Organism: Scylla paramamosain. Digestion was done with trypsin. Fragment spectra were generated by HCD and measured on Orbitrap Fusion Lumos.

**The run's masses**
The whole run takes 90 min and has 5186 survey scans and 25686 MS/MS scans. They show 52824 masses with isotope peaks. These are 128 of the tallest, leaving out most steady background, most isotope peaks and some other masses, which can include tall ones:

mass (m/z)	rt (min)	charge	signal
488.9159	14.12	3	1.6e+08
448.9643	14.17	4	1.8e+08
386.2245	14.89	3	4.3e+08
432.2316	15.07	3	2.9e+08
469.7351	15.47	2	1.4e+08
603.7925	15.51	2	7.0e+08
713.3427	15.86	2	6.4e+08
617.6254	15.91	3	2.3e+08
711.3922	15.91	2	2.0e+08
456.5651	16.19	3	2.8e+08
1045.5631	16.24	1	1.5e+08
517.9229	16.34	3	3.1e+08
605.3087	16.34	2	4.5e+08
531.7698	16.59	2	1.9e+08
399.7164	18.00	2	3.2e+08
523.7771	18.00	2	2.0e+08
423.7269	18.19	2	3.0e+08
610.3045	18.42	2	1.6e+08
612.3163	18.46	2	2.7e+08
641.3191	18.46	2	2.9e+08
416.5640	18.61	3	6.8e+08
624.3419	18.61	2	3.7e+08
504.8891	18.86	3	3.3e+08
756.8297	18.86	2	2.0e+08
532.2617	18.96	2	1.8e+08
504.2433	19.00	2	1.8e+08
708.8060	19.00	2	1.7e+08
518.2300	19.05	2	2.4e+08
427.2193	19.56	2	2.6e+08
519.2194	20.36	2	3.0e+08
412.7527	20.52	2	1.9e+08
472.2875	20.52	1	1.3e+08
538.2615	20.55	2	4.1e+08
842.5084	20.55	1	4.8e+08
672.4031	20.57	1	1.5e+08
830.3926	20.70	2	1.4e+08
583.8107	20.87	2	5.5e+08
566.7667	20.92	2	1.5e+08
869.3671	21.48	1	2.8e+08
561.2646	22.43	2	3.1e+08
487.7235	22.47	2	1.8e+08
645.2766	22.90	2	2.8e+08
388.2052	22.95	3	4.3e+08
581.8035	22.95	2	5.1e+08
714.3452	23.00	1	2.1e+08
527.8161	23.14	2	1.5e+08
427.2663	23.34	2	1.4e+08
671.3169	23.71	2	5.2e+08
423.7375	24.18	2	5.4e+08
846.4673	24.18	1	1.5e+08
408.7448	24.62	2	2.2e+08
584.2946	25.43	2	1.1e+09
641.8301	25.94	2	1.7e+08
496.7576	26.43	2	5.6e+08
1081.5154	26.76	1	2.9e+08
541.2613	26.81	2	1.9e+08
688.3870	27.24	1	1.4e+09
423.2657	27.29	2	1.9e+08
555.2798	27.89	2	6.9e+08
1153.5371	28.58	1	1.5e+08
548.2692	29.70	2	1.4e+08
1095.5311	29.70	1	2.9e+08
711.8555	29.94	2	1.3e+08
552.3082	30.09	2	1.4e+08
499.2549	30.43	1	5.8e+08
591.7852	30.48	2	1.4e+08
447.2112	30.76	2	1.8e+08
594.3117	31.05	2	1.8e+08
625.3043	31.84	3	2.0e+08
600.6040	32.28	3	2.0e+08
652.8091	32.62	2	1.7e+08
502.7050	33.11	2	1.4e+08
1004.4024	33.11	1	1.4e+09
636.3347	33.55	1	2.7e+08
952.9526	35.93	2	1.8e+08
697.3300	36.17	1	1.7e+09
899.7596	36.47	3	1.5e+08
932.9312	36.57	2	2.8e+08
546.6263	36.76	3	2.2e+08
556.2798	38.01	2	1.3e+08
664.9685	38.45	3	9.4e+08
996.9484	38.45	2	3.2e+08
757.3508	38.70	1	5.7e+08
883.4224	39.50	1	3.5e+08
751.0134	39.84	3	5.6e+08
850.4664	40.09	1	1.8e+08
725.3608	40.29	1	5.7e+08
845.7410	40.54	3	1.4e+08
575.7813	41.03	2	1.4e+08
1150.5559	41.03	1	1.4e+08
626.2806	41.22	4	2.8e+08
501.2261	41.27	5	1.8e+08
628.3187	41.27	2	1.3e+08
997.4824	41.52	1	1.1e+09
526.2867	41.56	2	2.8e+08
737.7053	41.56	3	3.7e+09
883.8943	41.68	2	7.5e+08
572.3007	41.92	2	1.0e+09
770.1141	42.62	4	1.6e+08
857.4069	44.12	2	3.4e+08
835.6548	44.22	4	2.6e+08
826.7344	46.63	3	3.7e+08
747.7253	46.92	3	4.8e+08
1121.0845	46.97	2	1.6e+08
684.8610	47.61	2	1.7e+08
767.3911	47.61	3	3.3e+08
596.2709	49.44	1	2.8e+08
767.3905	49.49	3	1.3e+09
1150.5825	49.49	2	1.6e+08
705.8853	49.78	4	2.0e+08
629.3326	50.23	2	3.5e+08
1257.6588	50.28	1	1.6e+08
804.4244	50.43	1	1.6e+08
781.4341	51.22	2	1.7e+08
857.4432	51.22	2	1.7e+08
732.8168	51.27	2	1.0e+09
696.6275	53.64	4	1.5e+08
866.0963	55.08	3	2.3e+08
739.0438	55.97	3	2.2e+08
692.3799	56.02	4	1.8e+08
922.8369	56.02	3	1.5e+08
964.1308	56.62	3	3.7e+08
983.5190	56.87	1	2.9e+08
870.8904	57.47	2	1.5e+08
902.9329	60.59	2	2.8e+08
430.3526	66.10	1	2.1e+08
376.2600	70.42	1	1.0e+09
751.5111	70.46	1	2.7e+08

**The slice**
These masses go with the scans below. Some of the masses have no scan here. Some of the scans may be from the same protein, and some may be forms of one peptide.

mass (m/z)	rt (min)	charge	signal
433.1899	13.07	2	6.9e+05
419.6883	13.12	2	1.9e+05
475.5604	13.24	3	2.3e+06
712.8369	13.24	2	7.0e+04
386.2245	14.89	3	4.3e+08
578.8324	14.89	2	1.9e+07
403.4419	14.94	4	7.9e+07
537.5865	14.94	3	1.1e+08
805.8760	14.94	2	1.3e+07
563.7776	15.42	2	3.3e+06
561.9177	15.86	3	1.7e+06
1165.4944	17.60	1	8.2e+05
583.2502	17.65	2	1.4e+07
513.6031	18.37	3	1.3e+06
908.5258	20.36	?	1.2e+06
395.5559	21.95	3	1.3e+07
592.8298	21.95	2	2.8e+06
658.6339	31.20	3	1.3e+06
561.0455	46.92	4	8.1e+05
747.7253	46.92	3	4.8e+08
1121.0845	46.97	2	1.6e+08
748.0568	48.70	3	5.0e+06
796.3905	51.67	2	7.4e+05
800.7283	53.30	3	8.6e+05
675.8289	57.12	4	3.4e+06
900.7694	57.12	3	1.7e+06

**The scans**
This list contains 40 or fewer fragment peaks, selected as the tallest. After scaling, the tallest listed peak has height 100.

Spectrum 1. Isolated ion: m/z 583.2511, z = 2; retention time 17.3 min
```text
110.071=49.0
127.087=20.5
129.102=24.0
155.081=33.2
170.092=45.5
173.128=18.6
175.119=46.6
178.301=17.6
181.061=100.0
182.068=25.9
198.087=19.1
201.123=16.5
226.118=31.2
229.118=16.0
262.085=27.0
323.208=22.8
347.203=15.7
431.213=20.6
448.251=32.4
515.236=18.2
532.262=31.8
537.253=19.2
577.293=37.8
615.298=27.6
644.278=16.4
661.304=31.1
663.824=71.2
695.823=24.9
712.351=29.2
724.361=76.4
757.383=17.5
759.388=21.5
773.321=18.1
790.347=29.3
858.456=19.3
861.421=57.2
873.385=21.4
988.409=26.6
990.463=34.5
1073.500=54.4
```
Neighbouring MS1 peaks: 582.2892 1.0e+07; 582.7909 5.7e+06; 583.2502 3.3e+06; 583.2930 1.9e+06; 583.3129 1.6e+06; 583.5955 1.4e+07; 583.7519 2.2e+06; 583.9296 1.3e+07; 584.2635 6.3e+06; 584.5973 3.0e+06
Identified fragments: 532.262: y4, 661.304: y5, 790.347: y6, 229.118: b2, 515.236: y4-NH3, 644.278: y5-NH3, 773.321: y6-NH3, 873.385: y7-CH4SO, 988.409: y8-CH4SO, 201.123: a2
Putative peptide: LDM[Oxidation]EEGRWN
Probability: 0.90

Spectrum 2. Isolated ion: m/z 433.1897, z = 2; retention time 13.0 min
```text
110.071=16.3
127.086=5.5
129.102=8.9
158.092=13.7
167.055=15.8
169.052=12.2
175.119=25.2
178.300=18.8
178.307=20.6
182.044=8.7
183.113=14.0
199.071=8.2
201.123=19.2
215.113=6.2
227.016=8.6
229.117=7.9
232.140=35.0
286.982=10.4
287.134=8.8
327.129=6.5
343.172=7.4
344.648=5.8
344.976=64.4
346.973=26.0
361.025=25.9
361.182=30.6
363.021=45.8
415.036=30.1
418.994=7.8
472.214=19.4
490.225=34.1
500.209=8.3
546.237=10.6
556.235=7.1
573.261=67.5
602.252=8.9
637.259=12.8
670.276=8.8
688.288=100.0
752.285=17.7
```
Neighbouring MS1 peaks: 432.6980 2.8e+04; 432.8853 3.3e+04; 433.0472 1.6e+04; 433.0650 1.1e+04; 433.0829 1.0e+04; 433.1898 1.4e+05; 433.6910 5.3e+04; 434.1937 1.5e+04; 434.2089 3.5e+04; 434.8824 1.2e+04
Compared with scan 1, the neutral mass is about 300.12 Da lighter. Shared peaks include scan 1's b2. Shifted by that mass: scan 1's y4 to 232.140 (y2 here), y5 to 361.182 (y3 here), y6 to 490.225 (y4 here).
Identified fragments: 175.119: y1, 232.140: y2, 361.182: y3, 490.225: y4, 637.259: y5, 752.285: y6, 229.117: b2, 158.092: y1-NH3, 215.113: y2-NH3, 343.172: y3-H2O, 472.214: y4-H2O, 573.261: y5-CH4SO, 688.288: y6-CH4SO, 201.123: a2
Putative peptide: LDM[Oxidation]EEGR
Probability: 0.99

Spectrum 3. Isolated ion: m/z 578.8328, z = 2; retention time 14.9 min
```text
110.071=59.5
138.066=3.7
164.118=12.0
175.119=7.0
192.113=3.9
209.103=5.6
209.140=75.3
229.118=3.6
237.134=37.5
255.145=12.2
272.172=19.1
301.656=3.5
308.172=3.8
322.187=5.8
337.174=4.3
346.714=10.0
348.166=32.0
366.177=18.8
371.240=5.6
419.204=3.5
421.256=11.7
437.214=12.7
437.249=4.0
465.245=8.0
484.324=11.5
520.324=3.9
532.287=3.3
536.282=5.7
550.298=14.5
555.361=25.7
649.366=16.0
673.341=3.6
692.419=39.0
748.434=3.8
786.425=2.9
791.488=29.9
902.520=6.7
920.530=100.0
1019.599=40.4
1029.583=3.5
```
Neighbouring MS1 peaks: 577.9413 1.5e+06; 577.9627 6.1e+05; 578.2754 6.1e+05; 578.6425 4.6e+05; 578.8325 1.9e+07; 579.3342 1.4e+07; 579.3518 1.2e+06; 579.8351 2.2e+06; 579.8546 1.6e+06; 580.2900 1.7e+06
Identified fragments: 175.119: y1, 272.172: y2, 371.240: y3, 484.324: y4, 555.361: y5, 692.419: y6, 346.714: y6++, 791.488: y7, 920.530: y8, 1019.599: y9, 237.134: b2, 366.177: b3, 465.245: b4, 301.656: b5++, 673.341: b6, 337.174: b6++, 786.425: b7, 255.145: y2-NH3, 902.520: y8-H2O, 348.166: b3-H2O, 209.140: a2, 437.249: a4, 209.103: internal-HA, 229.118: internal-VE, 308.172: internal-VHA, 322.187: internal-HAL, 421.256: internal-VHAL, 437.214: internal-EVHA, 110.071: imm H
Putative peptide: HVEVHALVPR
Probability: 0.99

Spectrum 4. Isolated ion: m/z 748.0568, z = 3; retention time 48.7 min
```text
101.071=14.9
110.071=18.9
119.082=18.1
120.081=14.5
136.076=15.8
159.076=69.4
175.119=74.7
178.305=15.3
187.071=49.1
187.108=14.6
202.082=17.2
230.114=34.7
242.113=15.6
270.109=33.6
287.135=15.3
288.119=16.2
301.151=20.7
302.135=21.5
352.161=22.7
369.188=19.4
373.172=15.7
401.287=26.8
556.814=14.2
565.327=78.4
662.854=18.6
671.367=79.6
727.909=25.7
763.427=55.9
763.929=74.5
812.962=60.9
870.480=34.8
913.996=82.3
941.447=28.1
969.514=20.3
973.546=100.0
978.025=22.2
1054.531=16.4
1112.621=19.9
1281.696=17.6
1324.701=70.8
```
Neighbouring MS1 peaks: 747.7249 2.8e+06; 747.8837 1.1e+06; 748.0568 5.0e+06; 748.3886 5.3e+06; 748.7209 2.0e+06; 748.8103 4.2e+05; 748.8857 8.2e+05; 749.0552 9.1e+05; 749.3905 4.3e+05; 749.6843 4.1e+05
Identified fragments: 175.119: y1, 401.287: y3, 973.546: y8, 565.327: y9++, 671.367: y11++, 727.909: y12++, 763.427: y13++, 812.962: y14++, 870.480: y15++, 913.996: y16++, 978.025: y17++, 187.071: b2, 288.119: b3, 1112.621: y9-NH3, 556.814: y9-NH3++, 1324.701: y11-NH3, 662.854: y11-NH3++, 969.514: y17-NH3++, 270.109: b3-H2O, 159.076: a2, 230.114: internal-TQ, 301.151: internal-ATQ, 302.135: internal-SN[Deamidated]V, 369.188: internal-PDR, 373.172: internal-SN[Deamidated]VA, 101.071: imm Q, 120.081: imm F, 763.929: y13++ isotope
Putative peptide: DATQSN[Deamidated]VAIPDRPAFQELIR
Probability: 0.99

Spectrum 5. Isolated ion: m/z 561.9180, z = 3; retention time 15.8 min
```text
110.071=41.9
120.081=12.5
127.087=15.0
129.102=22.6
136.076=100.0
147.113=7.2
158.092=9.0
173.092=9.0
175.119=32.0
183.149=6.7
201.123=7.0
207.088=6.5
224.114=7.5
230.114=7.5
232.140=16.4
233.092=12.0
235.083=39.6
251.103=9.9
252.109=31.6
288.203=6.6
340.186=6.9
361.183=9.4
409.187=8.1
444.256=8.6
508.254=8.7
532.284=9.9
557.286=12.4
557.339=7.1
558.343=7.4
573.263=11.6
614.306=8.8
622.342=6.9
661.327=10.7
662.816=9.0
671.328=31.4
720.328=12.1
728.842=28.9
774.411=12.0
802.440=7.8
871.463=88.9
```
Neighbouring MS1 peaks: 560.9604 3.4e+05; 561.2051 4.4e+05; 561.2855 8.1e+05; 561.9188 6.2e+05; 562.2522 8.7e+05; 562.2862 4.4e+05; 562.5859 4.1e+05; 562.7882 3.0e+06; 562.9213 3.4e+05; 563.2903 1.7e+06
Against scan 2, this peptide measures about 818.37 Da heavier. Shared peaks include scan 2's y1, y2 and y3.
Identified fragments: 175.119: y1, 232.140: y2, 361.183: y3, 158.092: y1-NH3, 573.263: y5-CH4SO, 251.103: a2, 136.076: imm Y
Putative peptide: YDNNGVRLDM[Oxidation]EEGR
Probability: 0.60

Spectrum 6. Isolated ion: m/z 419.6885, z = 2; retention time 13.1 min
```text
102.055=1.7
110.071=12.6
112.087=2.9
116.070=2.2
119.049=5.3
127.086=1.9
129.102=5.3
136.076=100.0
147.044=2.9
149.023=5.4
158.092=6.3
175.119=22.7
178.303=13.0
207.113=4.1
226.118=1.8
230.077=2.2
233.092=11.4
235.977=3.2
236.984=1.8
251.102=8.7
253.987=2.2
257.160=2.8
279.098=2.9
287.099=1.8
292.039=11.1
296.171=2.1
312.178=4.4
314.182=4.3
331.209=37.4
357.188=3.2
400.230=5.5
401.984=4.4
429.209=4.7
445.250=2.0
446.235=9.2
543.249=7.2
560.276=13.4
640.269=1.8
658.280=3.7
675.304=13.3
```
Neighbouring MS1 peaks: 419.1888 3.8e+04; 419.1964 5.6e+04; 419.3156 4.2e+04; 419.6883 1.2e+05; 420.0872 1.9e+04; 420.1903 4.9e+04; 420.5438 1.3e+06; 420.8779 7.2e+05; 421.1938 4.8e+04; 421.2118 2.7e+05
Identified fragments: 175.119: y1, 331.209: y3, 446.235: y4, 560.276: y5, 675.304: y6, 279.098: b2, 158.092: y1-NH3, 257.160: y2-NH3, 314.182: y3-NH3, 429.209: y4-NH3, 543.249: y5-NH3, 658.280: y6-NH3, 251.102: a2, 230.077: internal-DN, 287.099: internal-NN[Deamidated]G, 112.087: imm R-NH3, 136.076: imm Y
Putative peptide: YDNN[Deamidated]GVR
Probability: 0.99

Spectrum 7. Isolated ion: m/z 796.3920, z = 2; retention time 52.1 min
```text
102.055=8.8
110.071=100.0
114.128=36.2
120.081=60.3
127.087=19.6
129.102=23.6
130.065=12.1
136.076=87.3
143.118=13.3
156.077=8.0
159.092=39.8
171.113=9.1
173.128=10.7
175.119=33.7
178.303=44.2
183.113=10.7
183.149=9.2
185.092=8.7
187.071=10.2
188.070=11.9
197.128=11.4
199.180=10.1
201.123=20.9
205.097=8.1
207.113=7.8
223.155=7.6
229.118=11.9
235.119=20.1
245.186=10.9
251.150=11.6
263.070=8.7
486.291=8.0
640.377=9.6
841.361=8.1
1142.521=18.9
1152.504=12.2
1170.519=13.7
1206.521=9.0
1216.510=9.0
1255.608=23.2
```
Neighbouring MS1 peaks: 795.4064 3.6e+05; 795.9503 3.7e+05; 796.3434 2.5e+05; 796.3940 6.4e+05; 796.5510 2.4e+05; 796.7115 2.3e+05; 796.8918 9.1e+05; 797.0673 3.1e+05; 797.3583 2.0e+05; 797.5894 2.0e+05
Identified fragments: none made
Putative peptide: unidentified

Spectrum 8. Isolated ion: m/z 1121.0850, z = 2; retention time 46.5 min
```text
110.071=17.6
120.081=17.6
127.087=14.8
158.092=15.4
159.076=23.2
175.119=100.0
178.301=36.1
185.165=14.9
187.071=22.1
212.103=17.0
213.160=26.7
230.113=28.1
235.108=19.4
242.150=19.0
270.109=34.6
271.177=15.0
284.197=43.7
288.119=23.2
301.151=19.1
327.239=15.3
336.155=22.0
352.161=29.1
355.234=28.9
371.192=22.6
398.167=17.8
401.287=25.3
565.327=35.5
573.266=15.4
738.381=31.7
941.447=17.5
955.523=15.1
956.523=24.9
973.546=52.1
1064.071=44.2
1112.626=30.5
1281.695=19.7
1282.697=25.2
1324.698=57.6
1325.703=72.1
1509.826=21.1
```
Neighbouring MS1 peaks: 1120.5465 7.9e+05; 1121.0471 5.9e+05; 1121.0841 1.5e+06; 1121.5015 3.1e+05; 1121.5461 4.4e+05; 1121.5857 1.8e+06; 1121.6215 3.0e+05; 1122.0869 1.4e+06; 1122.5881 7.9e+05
Against scan 4, the neutral mass is about 0.99 Da lighter. The peaks in common include that scan's b2, b3, y1, y3 and y8.
Identified fragments: 175.119: y1, 401.287: y3, 973.546: y8, 187.071: b2, 288.119: b3, 158.092: y1-NH3, 271.177: y2-NH3, 956.523: y8-NH3, 1112.626: y9-NH3, 1324.698: y11-NH3, 270.109: b3-H2O, 398.167: b4-H2O, 159.076: a2, 212.103: internal-TQ-H2O, 230.113: internal-TQ, 284.197: internal-VAI, 301.151: internal-ATQ, 371.192: internal-QEL, 573.266: internal-PAFQE, 120.081: imm F, 1325.703: y11-NH3 isotope
Putative peptide: DATQSNVAIPDRPAFQELIR
Probability: 0.90

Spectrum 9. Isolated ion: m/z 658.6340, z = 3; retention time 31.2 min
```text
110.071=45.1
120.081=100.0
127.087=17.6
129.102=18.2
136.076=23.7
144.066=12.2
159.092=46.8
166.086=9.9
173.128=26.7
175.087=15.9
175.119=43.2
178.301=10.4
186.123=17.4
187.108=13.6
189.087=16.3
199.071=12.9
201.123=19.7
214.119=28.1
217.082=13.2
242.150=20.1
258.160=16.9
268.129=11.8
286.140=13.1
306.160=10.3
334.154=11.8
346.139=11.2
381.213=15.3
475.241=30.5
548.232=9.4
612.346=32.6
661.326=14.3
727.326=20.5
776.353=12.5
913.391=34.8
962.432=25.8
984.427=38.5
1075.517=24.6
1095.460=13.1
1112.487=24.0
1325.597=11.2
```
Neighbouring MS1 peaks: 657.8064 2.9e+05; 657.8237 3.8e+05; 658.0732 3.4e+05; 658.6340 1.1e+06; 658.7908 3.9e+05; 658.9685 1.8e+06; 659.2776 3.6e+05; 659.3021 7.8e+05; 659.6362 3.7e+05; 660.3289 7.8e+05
Identified fragments: 175.119: y1, 475.241: y3, 727.326: y5, 913.391: y7, 984.427: y8, 1112.487: y9, 1325.597: y11, 217.082: b2, 1095.460: y9-NH3, 548.232: y9-NH3++, 199.071: b2-H2O, 346.139: b3-H2O, 189.087: a2, 186.123: internal-VN-CO, 214.119: internal-VN, 306.160: internal-FW-CO, 334.154: internal-FW, 110.071: imm H, 120.081: imm F, 136.076: imm Y, 159.092: imm W
Putative peptide: DTFWVNVQAGEHDYHR
Probability: 0.99

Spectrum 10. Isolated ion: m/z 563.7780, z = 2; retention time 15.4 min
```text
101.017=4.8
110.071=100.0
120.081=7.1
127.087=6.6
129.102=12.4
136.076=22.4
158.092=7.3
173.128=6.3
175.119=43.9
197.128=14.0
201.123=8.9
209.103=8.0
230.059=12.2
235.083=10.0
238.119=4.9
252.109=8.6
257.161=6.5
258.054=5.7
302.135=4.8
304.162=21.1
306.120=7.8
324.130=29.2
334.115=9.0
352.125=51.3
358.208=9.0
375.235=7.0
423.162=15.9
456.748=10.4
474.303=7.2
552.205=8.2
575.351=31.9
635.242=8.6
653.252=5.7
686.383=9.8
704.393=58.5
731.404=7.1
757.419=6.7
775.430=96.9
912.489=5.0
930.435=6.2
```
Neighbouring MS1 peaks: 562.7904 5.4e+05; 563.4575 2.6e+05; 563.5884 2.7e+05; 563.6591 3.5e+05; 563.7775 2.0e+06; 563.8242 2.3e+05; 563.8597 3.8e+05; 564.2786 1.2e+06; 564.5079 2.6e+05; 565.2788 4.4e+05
Identified fragments: 175.119: y1, 375.235: y3, 474.303: y4, 575.351: y5, 704.393: y6, 775.430: y7, 912.489: y8, 456.748: y8++, 352.125: b3, 423.162: b4, 552.205: b5, 653.252: b6, 158.092: y1-NH3, 257.161: y2-NH3, 358.208: y3-NH3, 686.383: y6-H2O, 757.419: y7-H2O, 334.115: b3-H2O, 635.242: b6-H2O, 324.130: a3, 173.128: internal-TV-CO, 201.123: internal-TV, 209.103: internal-HA, 302.135: internal-AET, 110.071: imm H
Putative peptide: [Formyl]-ADHAETVTVR
Probability: 0.90

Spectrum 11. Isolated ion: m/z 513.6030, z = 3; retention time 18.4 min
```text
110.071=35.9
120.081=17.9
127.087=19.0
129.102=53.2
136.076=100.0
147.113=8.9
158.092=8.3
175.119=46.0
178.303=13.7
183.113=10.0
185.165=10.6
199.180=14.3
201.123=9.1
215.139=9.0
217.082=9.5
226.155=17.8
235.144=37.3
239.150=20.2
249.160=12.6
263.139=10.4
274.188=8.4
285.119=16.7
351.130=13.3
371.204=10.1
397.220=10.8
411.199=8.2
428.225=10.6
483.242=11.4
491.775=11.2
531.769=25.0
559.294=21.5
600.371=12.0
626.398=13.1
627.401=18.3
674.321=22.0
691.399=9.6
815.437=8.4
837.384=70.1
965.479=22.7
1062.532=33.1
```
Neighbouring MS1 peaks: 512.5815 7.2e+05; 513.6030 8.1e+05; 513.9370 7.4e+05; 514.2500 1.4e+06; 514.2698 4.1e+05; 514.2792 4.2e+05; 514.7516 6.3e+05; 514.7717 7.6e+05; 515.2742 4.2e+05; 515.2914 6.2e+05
Identified fragments: 175.119: y1, 274.188: y2, 559.294: y5, 674.321: y6, 837.384: y7, 965.479: y8, 483.242: y8++, 1062.532: y9, 531.769: y9++, 263.139: b2, 158.092: y1-NH3, 428.225: y4-NH3, 235.144: a2, 215.139: internal-LT, 226.155: internal-PK, 136.076: imm Y
Putative peptide: VYLTPKYDNNGVR
Probability: 0.99

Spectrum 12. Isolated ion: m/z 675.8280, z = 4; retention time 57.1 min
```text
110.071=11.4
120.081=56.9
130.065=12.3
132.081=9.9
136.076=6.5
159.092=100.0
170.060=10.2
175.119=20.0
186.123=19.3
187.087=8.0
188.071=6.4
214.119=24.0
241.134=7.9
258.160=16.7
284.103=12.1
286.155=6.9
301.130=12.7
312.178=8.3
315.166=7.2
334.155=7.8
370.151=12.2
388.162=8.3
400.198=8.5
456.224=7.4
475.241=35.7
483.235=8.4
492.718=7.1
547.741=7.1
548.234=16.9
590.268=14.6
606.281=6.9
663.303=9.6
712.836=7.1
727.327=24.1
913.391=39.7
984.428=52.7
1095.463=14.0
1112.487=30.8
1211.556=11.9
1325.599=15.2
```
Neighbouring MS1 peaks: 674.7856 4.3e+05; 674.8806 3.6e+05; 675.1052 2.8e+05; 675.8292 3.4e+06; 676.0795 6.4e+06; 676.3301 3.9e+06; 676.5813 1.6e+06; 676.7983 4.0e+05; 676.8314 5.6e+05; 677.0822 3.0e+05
Relative to scan 9, the neutral mass is about 726.40 Da heavier. Shared peaks include scan 9's y1, y3, y5, y7, y8, y9 and y11.
Identified fragments: 175.119: y1, 312.178: y2, 475.241: y3, 590.268: y4, 727.327: y5, 913.391: y7, 984.428: y8, 492.718: y8++, 1112.487: y9, 1211.556: y10, 606.281: y10++, 1325.599: y11, 663.303: y11++, 712.836: y12++, 301.130: b2, 388.162: b3, 1095.463: y9-NH3, 547.741: y9-H2O++, 548.234: y9-NH3++, 284.103: b2-NH3, 370.151: b3-H2O, 483.235: b4-H2O, 186.123: internal-VN-CO, 214.119: internal-VN, 258.160: internal-WV-CO, 286.155: internal-WV, 315.166: internal-NSI, 334.155: internal-FW, 400.198: internal-WVN, 110.071: imm H, 120.081: imm F, 136.076: imm Y, 159.092: imm W
Putative peptide: WNSILLDTFWVNVQAGEHDYHR
Probability: 0.99

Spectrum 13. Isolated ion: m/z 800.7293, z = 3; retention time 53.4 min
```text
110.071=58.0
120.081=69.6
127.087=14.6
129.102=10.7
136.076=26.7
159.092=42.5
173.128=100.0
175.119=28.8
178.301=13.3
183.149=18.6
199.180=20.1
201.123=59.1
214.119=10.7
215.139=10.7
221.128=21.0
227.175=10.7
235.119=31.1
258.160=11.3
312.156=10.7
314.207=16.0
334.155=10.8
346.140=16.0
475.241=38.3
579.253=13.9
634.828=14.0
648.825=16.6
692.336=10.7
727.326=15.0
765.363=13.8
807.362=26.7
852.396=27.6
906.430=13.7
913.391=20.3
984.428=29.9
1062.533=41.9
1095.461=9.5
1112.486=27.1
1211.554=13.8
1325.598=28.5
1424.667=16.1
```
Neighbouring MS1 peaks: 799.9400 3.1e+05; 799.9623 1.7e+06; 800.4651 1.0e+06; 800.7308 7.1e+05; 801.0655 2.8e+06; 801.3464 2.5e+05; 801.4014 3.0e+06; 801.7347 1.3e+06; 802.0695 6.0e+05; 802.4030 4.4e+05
Compared with scan 12, the neutral mass is about 300.12 Da lighter. Recurring here: scan 12's y1, y3, y5, y7, y8, y9, y10 and y11.
Identified fragments: 175.119: y1, 475.241: y3, 727.326: y5, 913.391: y7, 984.428: y8, 1112.486: y9, 1211.554: y10, 1325.598: y11, 1424.667: y12, 201.123: b2, 314.207: b3, 1095.461: y9-NH3, 173.128: a2, 199.180: internal-IL-CO, 214.119: internal-VN, 227.175: internal-IL, 334.155: internal-FW, 110.071: imm H, 120.081: imm F, 136.076: imm Y, 159.092: imm W
Putative peptide: SILLDTFWVNVQAGEHDYHR
Probability: 0.99

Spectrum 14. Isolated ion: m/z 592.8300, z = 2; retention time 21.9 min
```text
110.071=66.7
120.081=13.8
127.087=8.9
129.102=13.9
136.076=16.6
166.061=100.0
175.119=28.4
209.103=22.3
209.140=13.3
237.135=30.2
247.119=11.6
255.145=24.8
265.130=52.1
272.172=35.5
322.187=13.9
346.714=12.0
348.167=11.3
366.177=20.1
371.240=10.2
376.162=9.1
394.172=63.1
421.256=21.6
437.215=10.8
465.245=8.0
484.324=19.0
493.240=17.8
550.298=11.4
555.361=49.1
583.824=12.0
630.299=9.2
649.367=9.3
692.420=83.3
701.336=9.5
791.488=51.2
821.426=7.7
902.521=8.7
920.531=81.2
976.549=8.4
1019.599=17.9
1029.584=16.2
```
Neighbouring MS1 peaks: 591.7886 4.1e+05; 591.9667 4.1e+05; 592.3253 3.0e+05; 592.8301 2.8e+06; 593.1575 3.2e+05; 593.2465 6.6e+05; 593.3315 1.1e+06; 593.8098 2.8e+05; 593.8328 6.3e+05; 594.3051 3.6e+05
Against scan 3, the neutral mass is about 27.99 Da heavier. Recurring here: scan 3's y3, y4, y5, y6, y6++, y7, y8 and y9. Moved by the same mass: scan 3's b2 to 265.130, b3 to 394.172, b4 to 493.240, b6 to 701.336.
Identified fragments: 175.119: y1, 272.172: y2, 371.240: y3, 484.324: y4, 555.361: y5, 692.420: y6, 346.714: y6++, 791.488: y7, 920.531: y8, 1019.599: y9, 166.061: b1, 265.130: b2, 394.172: b3, 493.240: b4, 630.299: b5, 701.336: b6, 255.145: y2-NH3, 902.521: y8-H2O, 247.119: b2-H2O, 376.162: b3-H2O, 237.135: a2, 366.177: a3, 465.245: a4, 583.824: parent-H2O++, 209.103: internal-HA, 322.187: internal-HAL, 421.256: internal-VHAL, 437.215: internal-EVHA, 110.071: imm H
Putative peptide: [Formyl]-HVEVHALVPR
Probability: 0.90

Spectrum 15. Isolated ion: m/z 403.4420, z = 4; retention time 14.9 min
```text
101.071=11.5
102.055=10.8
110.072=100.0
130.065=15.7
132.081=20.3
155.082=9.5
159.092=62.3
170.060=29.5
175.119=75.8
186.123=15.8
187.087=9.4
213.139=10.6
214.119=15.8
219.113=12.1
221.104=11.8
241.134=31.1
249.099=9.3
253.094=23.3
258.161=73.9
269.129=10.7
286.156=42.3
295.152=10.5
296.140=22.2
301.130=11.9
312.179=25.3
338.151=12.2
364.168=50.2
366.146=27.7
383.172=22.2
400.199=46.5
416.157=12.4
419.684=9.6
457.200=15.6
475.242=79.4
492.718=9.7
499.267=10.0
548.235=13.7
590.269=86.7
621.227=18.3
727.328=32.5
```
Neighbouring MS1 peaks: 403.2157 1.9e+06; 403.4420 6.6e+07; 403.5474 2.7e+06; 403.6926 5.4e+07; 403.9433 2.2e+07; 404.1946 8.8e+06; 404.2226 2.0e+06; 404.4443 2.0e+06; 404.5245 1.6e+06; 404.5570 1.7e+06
Against scan 9, this peptide measures about 363.14 Da lighter. Recurring here: scan 9's y1, y3 and y5.
Identified fragments: 175.119: y1, 312.179: y2, 475.242: y3, 590.269: y4, 727.328: y5, 364.168: y5++, 457.200: y7++, 492.718: y8++, 286.156: b2, 400.199: b3, 499.267: b4, 295.152: y2-NH3, 419.684: y6-H2O++, 548.235: y9-NH3++, 383.172: b3-NH3, 258.161: a2, 186.123: internal-VN-CO, 214.119: internal-VN, 253.094: internal-HD, 301.130: internal-YH, 416.157: internal-HDY, 101.071: imm Q, 102.055: imm E, 110.072: imm H, 159.092: imm W
Putative peptide: WVNVQAGEHDYHR
Probability: 0.99

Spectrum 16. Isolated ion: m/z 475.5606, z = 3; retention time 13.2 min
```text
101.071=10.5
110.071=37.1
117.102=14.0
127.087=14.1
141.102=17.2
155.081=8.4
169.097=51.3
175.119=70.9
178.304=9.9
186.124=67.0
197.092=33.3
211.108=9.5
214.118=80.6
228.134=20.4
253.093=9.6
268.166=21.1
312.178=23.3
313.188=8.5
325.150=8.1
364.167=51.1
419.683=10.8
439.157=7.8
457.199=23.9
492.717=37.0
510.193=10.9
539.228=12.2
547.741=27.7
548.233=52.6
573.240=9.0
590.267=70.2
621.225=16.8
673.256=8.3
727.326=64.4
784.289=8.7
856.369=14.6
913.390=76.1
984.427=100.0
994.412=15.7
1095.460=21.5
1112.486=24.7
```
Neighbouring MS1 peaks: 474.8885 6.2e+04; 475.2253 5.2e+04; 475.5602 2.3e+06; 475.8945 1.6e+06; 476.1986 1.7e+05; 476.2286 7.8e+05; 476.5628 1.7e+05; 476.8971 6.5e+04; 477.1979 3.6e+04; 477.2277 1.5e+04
Compared with scan 15, the neutral mass is about 186.08 Da lighter. The peaks in common include that scan's y1, y2, y4, y5, y5++, y7++ and y8++. Moved by the same mass: that scan's b3 to 214.118 (b2 here), b4 to 313.188 (b3 here).
Identified fragments: 175.119: y1, 312.178: y2, 590.267: y4, 727.326: y5, 364.167: y5++, 856.369: y6, 913.390: y7, 457.199: y7++, 984.427: y8, 492.717: y8++, 1112.486: y9, 214.118: b2, 313.188: b3, 573.240: y4-NH3, 419.683: y6-H2O++, 1095.460: y9-NH3, 547.741: y9-H2O++, 548.233: y9-NH3++, 197.092: b2-NH3, 186.124: a2, 228.134: internal-VQ, 253.093: internal-HD, 439.157: internal-GEHD, 101.071: imm Q, 110.071: imm H
Putative peptide: VNVQAGEHDYHR
Probability: 0.99

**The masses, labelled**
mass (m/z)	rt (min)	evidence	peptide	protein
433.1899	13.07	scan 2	LDM[Oxidation]EEGR	Tyrosinase copper-binding domain-containing protein (A0AAW0UDF1)
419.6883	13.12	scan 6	YDNN[Deamidated]GVR	Tyrosinase copper-binding domain-containing protein (A0AAW0UDF1)
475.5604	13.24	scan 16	VNVQAGEHDYHR	Tyrosinase copper-binding domain-containing protein (A0AAW0UDF1)
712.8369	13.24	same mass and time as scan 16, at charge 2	VNVQAGEHDYHR	Tyrosinase copper-binding domain-containing protein (A0AAW0UDF1)
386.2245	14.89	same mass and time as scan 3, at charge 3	HVEVHALVPR	Tyrosinase copper-binding domain-containing protein (A0AAW0UDF1)
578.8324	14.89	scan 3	HVEVHALVPR	Tyrosinase copper-binding domain-containing protein (A0AAW0UDF1)
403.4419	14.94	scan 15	WVNVQAGEHDYHR	Tyrosinase copper-binding domain-containing protein (A0AAW0UDF1)
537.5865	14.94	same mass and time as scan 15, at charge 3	WVNVQAGEHDYHR	Tyrosinase copper-binding domain-containing protein (A0AAW0UDF1)
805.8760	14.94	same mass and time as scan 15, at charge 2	WVNVQAGEHDYHR	Tyrosinase copper-binding domain-containing protein (A0AAW0UDF1)
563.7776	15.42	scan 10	[Formyl]-ADHAETVTVR	Tyrosinase copper-binding domain-containing protein (A0AAW0UDF1)
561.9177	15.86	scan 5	YDNNGVRLDM[Oxidation]EEGR (uncertain)	Tyrosinase copper-binding domain-containing protein (A0AAW0UDF1), if the peptide is right
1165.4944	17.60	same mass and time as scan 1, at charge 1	LDM[Oxidation]EEGRWN	Tyrosinase copper-binding domain-containing protein (A0AAW0UDF1)
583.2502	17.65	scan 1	LDM[Oxidation]EEGRWN	Tyrosinase copper-binding domain-containing protein (A0AAW0UDF1)
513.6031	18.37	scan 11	VYLTPKYDNNGVR	Tyrosinase copper-binding domain-containing protein (A0AAW0UDF1)
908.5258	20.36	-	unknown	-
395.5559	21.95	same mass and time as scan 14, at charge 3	[Formyl]-HVEVHALVPR	Tyrosinase copper-binding domain-containing protein (A0AAW0UDF1)
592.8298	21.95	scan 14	[Formyl]-HVEVHALVPR	Tyrosinase copper-binding domain-containing protein (A0AAW0UDF1)
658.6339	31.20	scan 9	DTFWVNVQAGEHDYHR	Tyrosinase copper-binding domain-containing protein (A0AAW0UDF1)
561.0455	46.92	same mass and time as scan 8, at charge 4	DATQSNVAIPDRPAFQELIR	Tyrosinase copper-binding domain-containing protein (A0AAW0UDF1)
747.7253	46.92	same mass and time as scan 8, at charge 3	DATQSNVAIPDRPAFQELIR	Tyrosinase copper-binding domain-containing protein (A0AAW0UDF1)
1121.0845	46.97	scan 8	DATQSNVAIPDRPAFQELIR	Tyrosinase copper-binding domain-containing protein (A0AAW0UDF1)
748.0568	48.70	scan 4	DATQSN[Deamidated]VAIPDRPAFQELIR	Tyrosinase copper-binding domain-containing protein (A0AAW0UDF1)
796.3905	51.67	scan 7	unknown	-
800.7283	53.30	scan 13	SILLDTFWVNVQAGEHDYHR	Tyrosinase copper-binding domain-containing protein (A0AAW0UDF1)
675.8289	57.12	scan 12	WNSILLDTFWVNVQAGEHDYHR	Tyrosinase copper-binding domain-containing protein (A0AAW0UDF1)
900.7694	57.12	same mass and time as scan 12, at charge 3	WNSILLDTFWVNVQAGEHDYHR	Tyrosinase copper-binding domain-containing protein (A0AAW0UDF1)

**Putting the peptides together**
- Scans 1, 2, 3, 4, 6, 8, 9, 10, 11, 12, 13, 14, 15 and 16: 12 peptides of Tyrosinase copper-binding domain-containing protein (O3P69_004988, A0AAW0UDF1). These scans cover residues 457-466 and 480-551 of its 834 residues. Scan 5 may belong here too.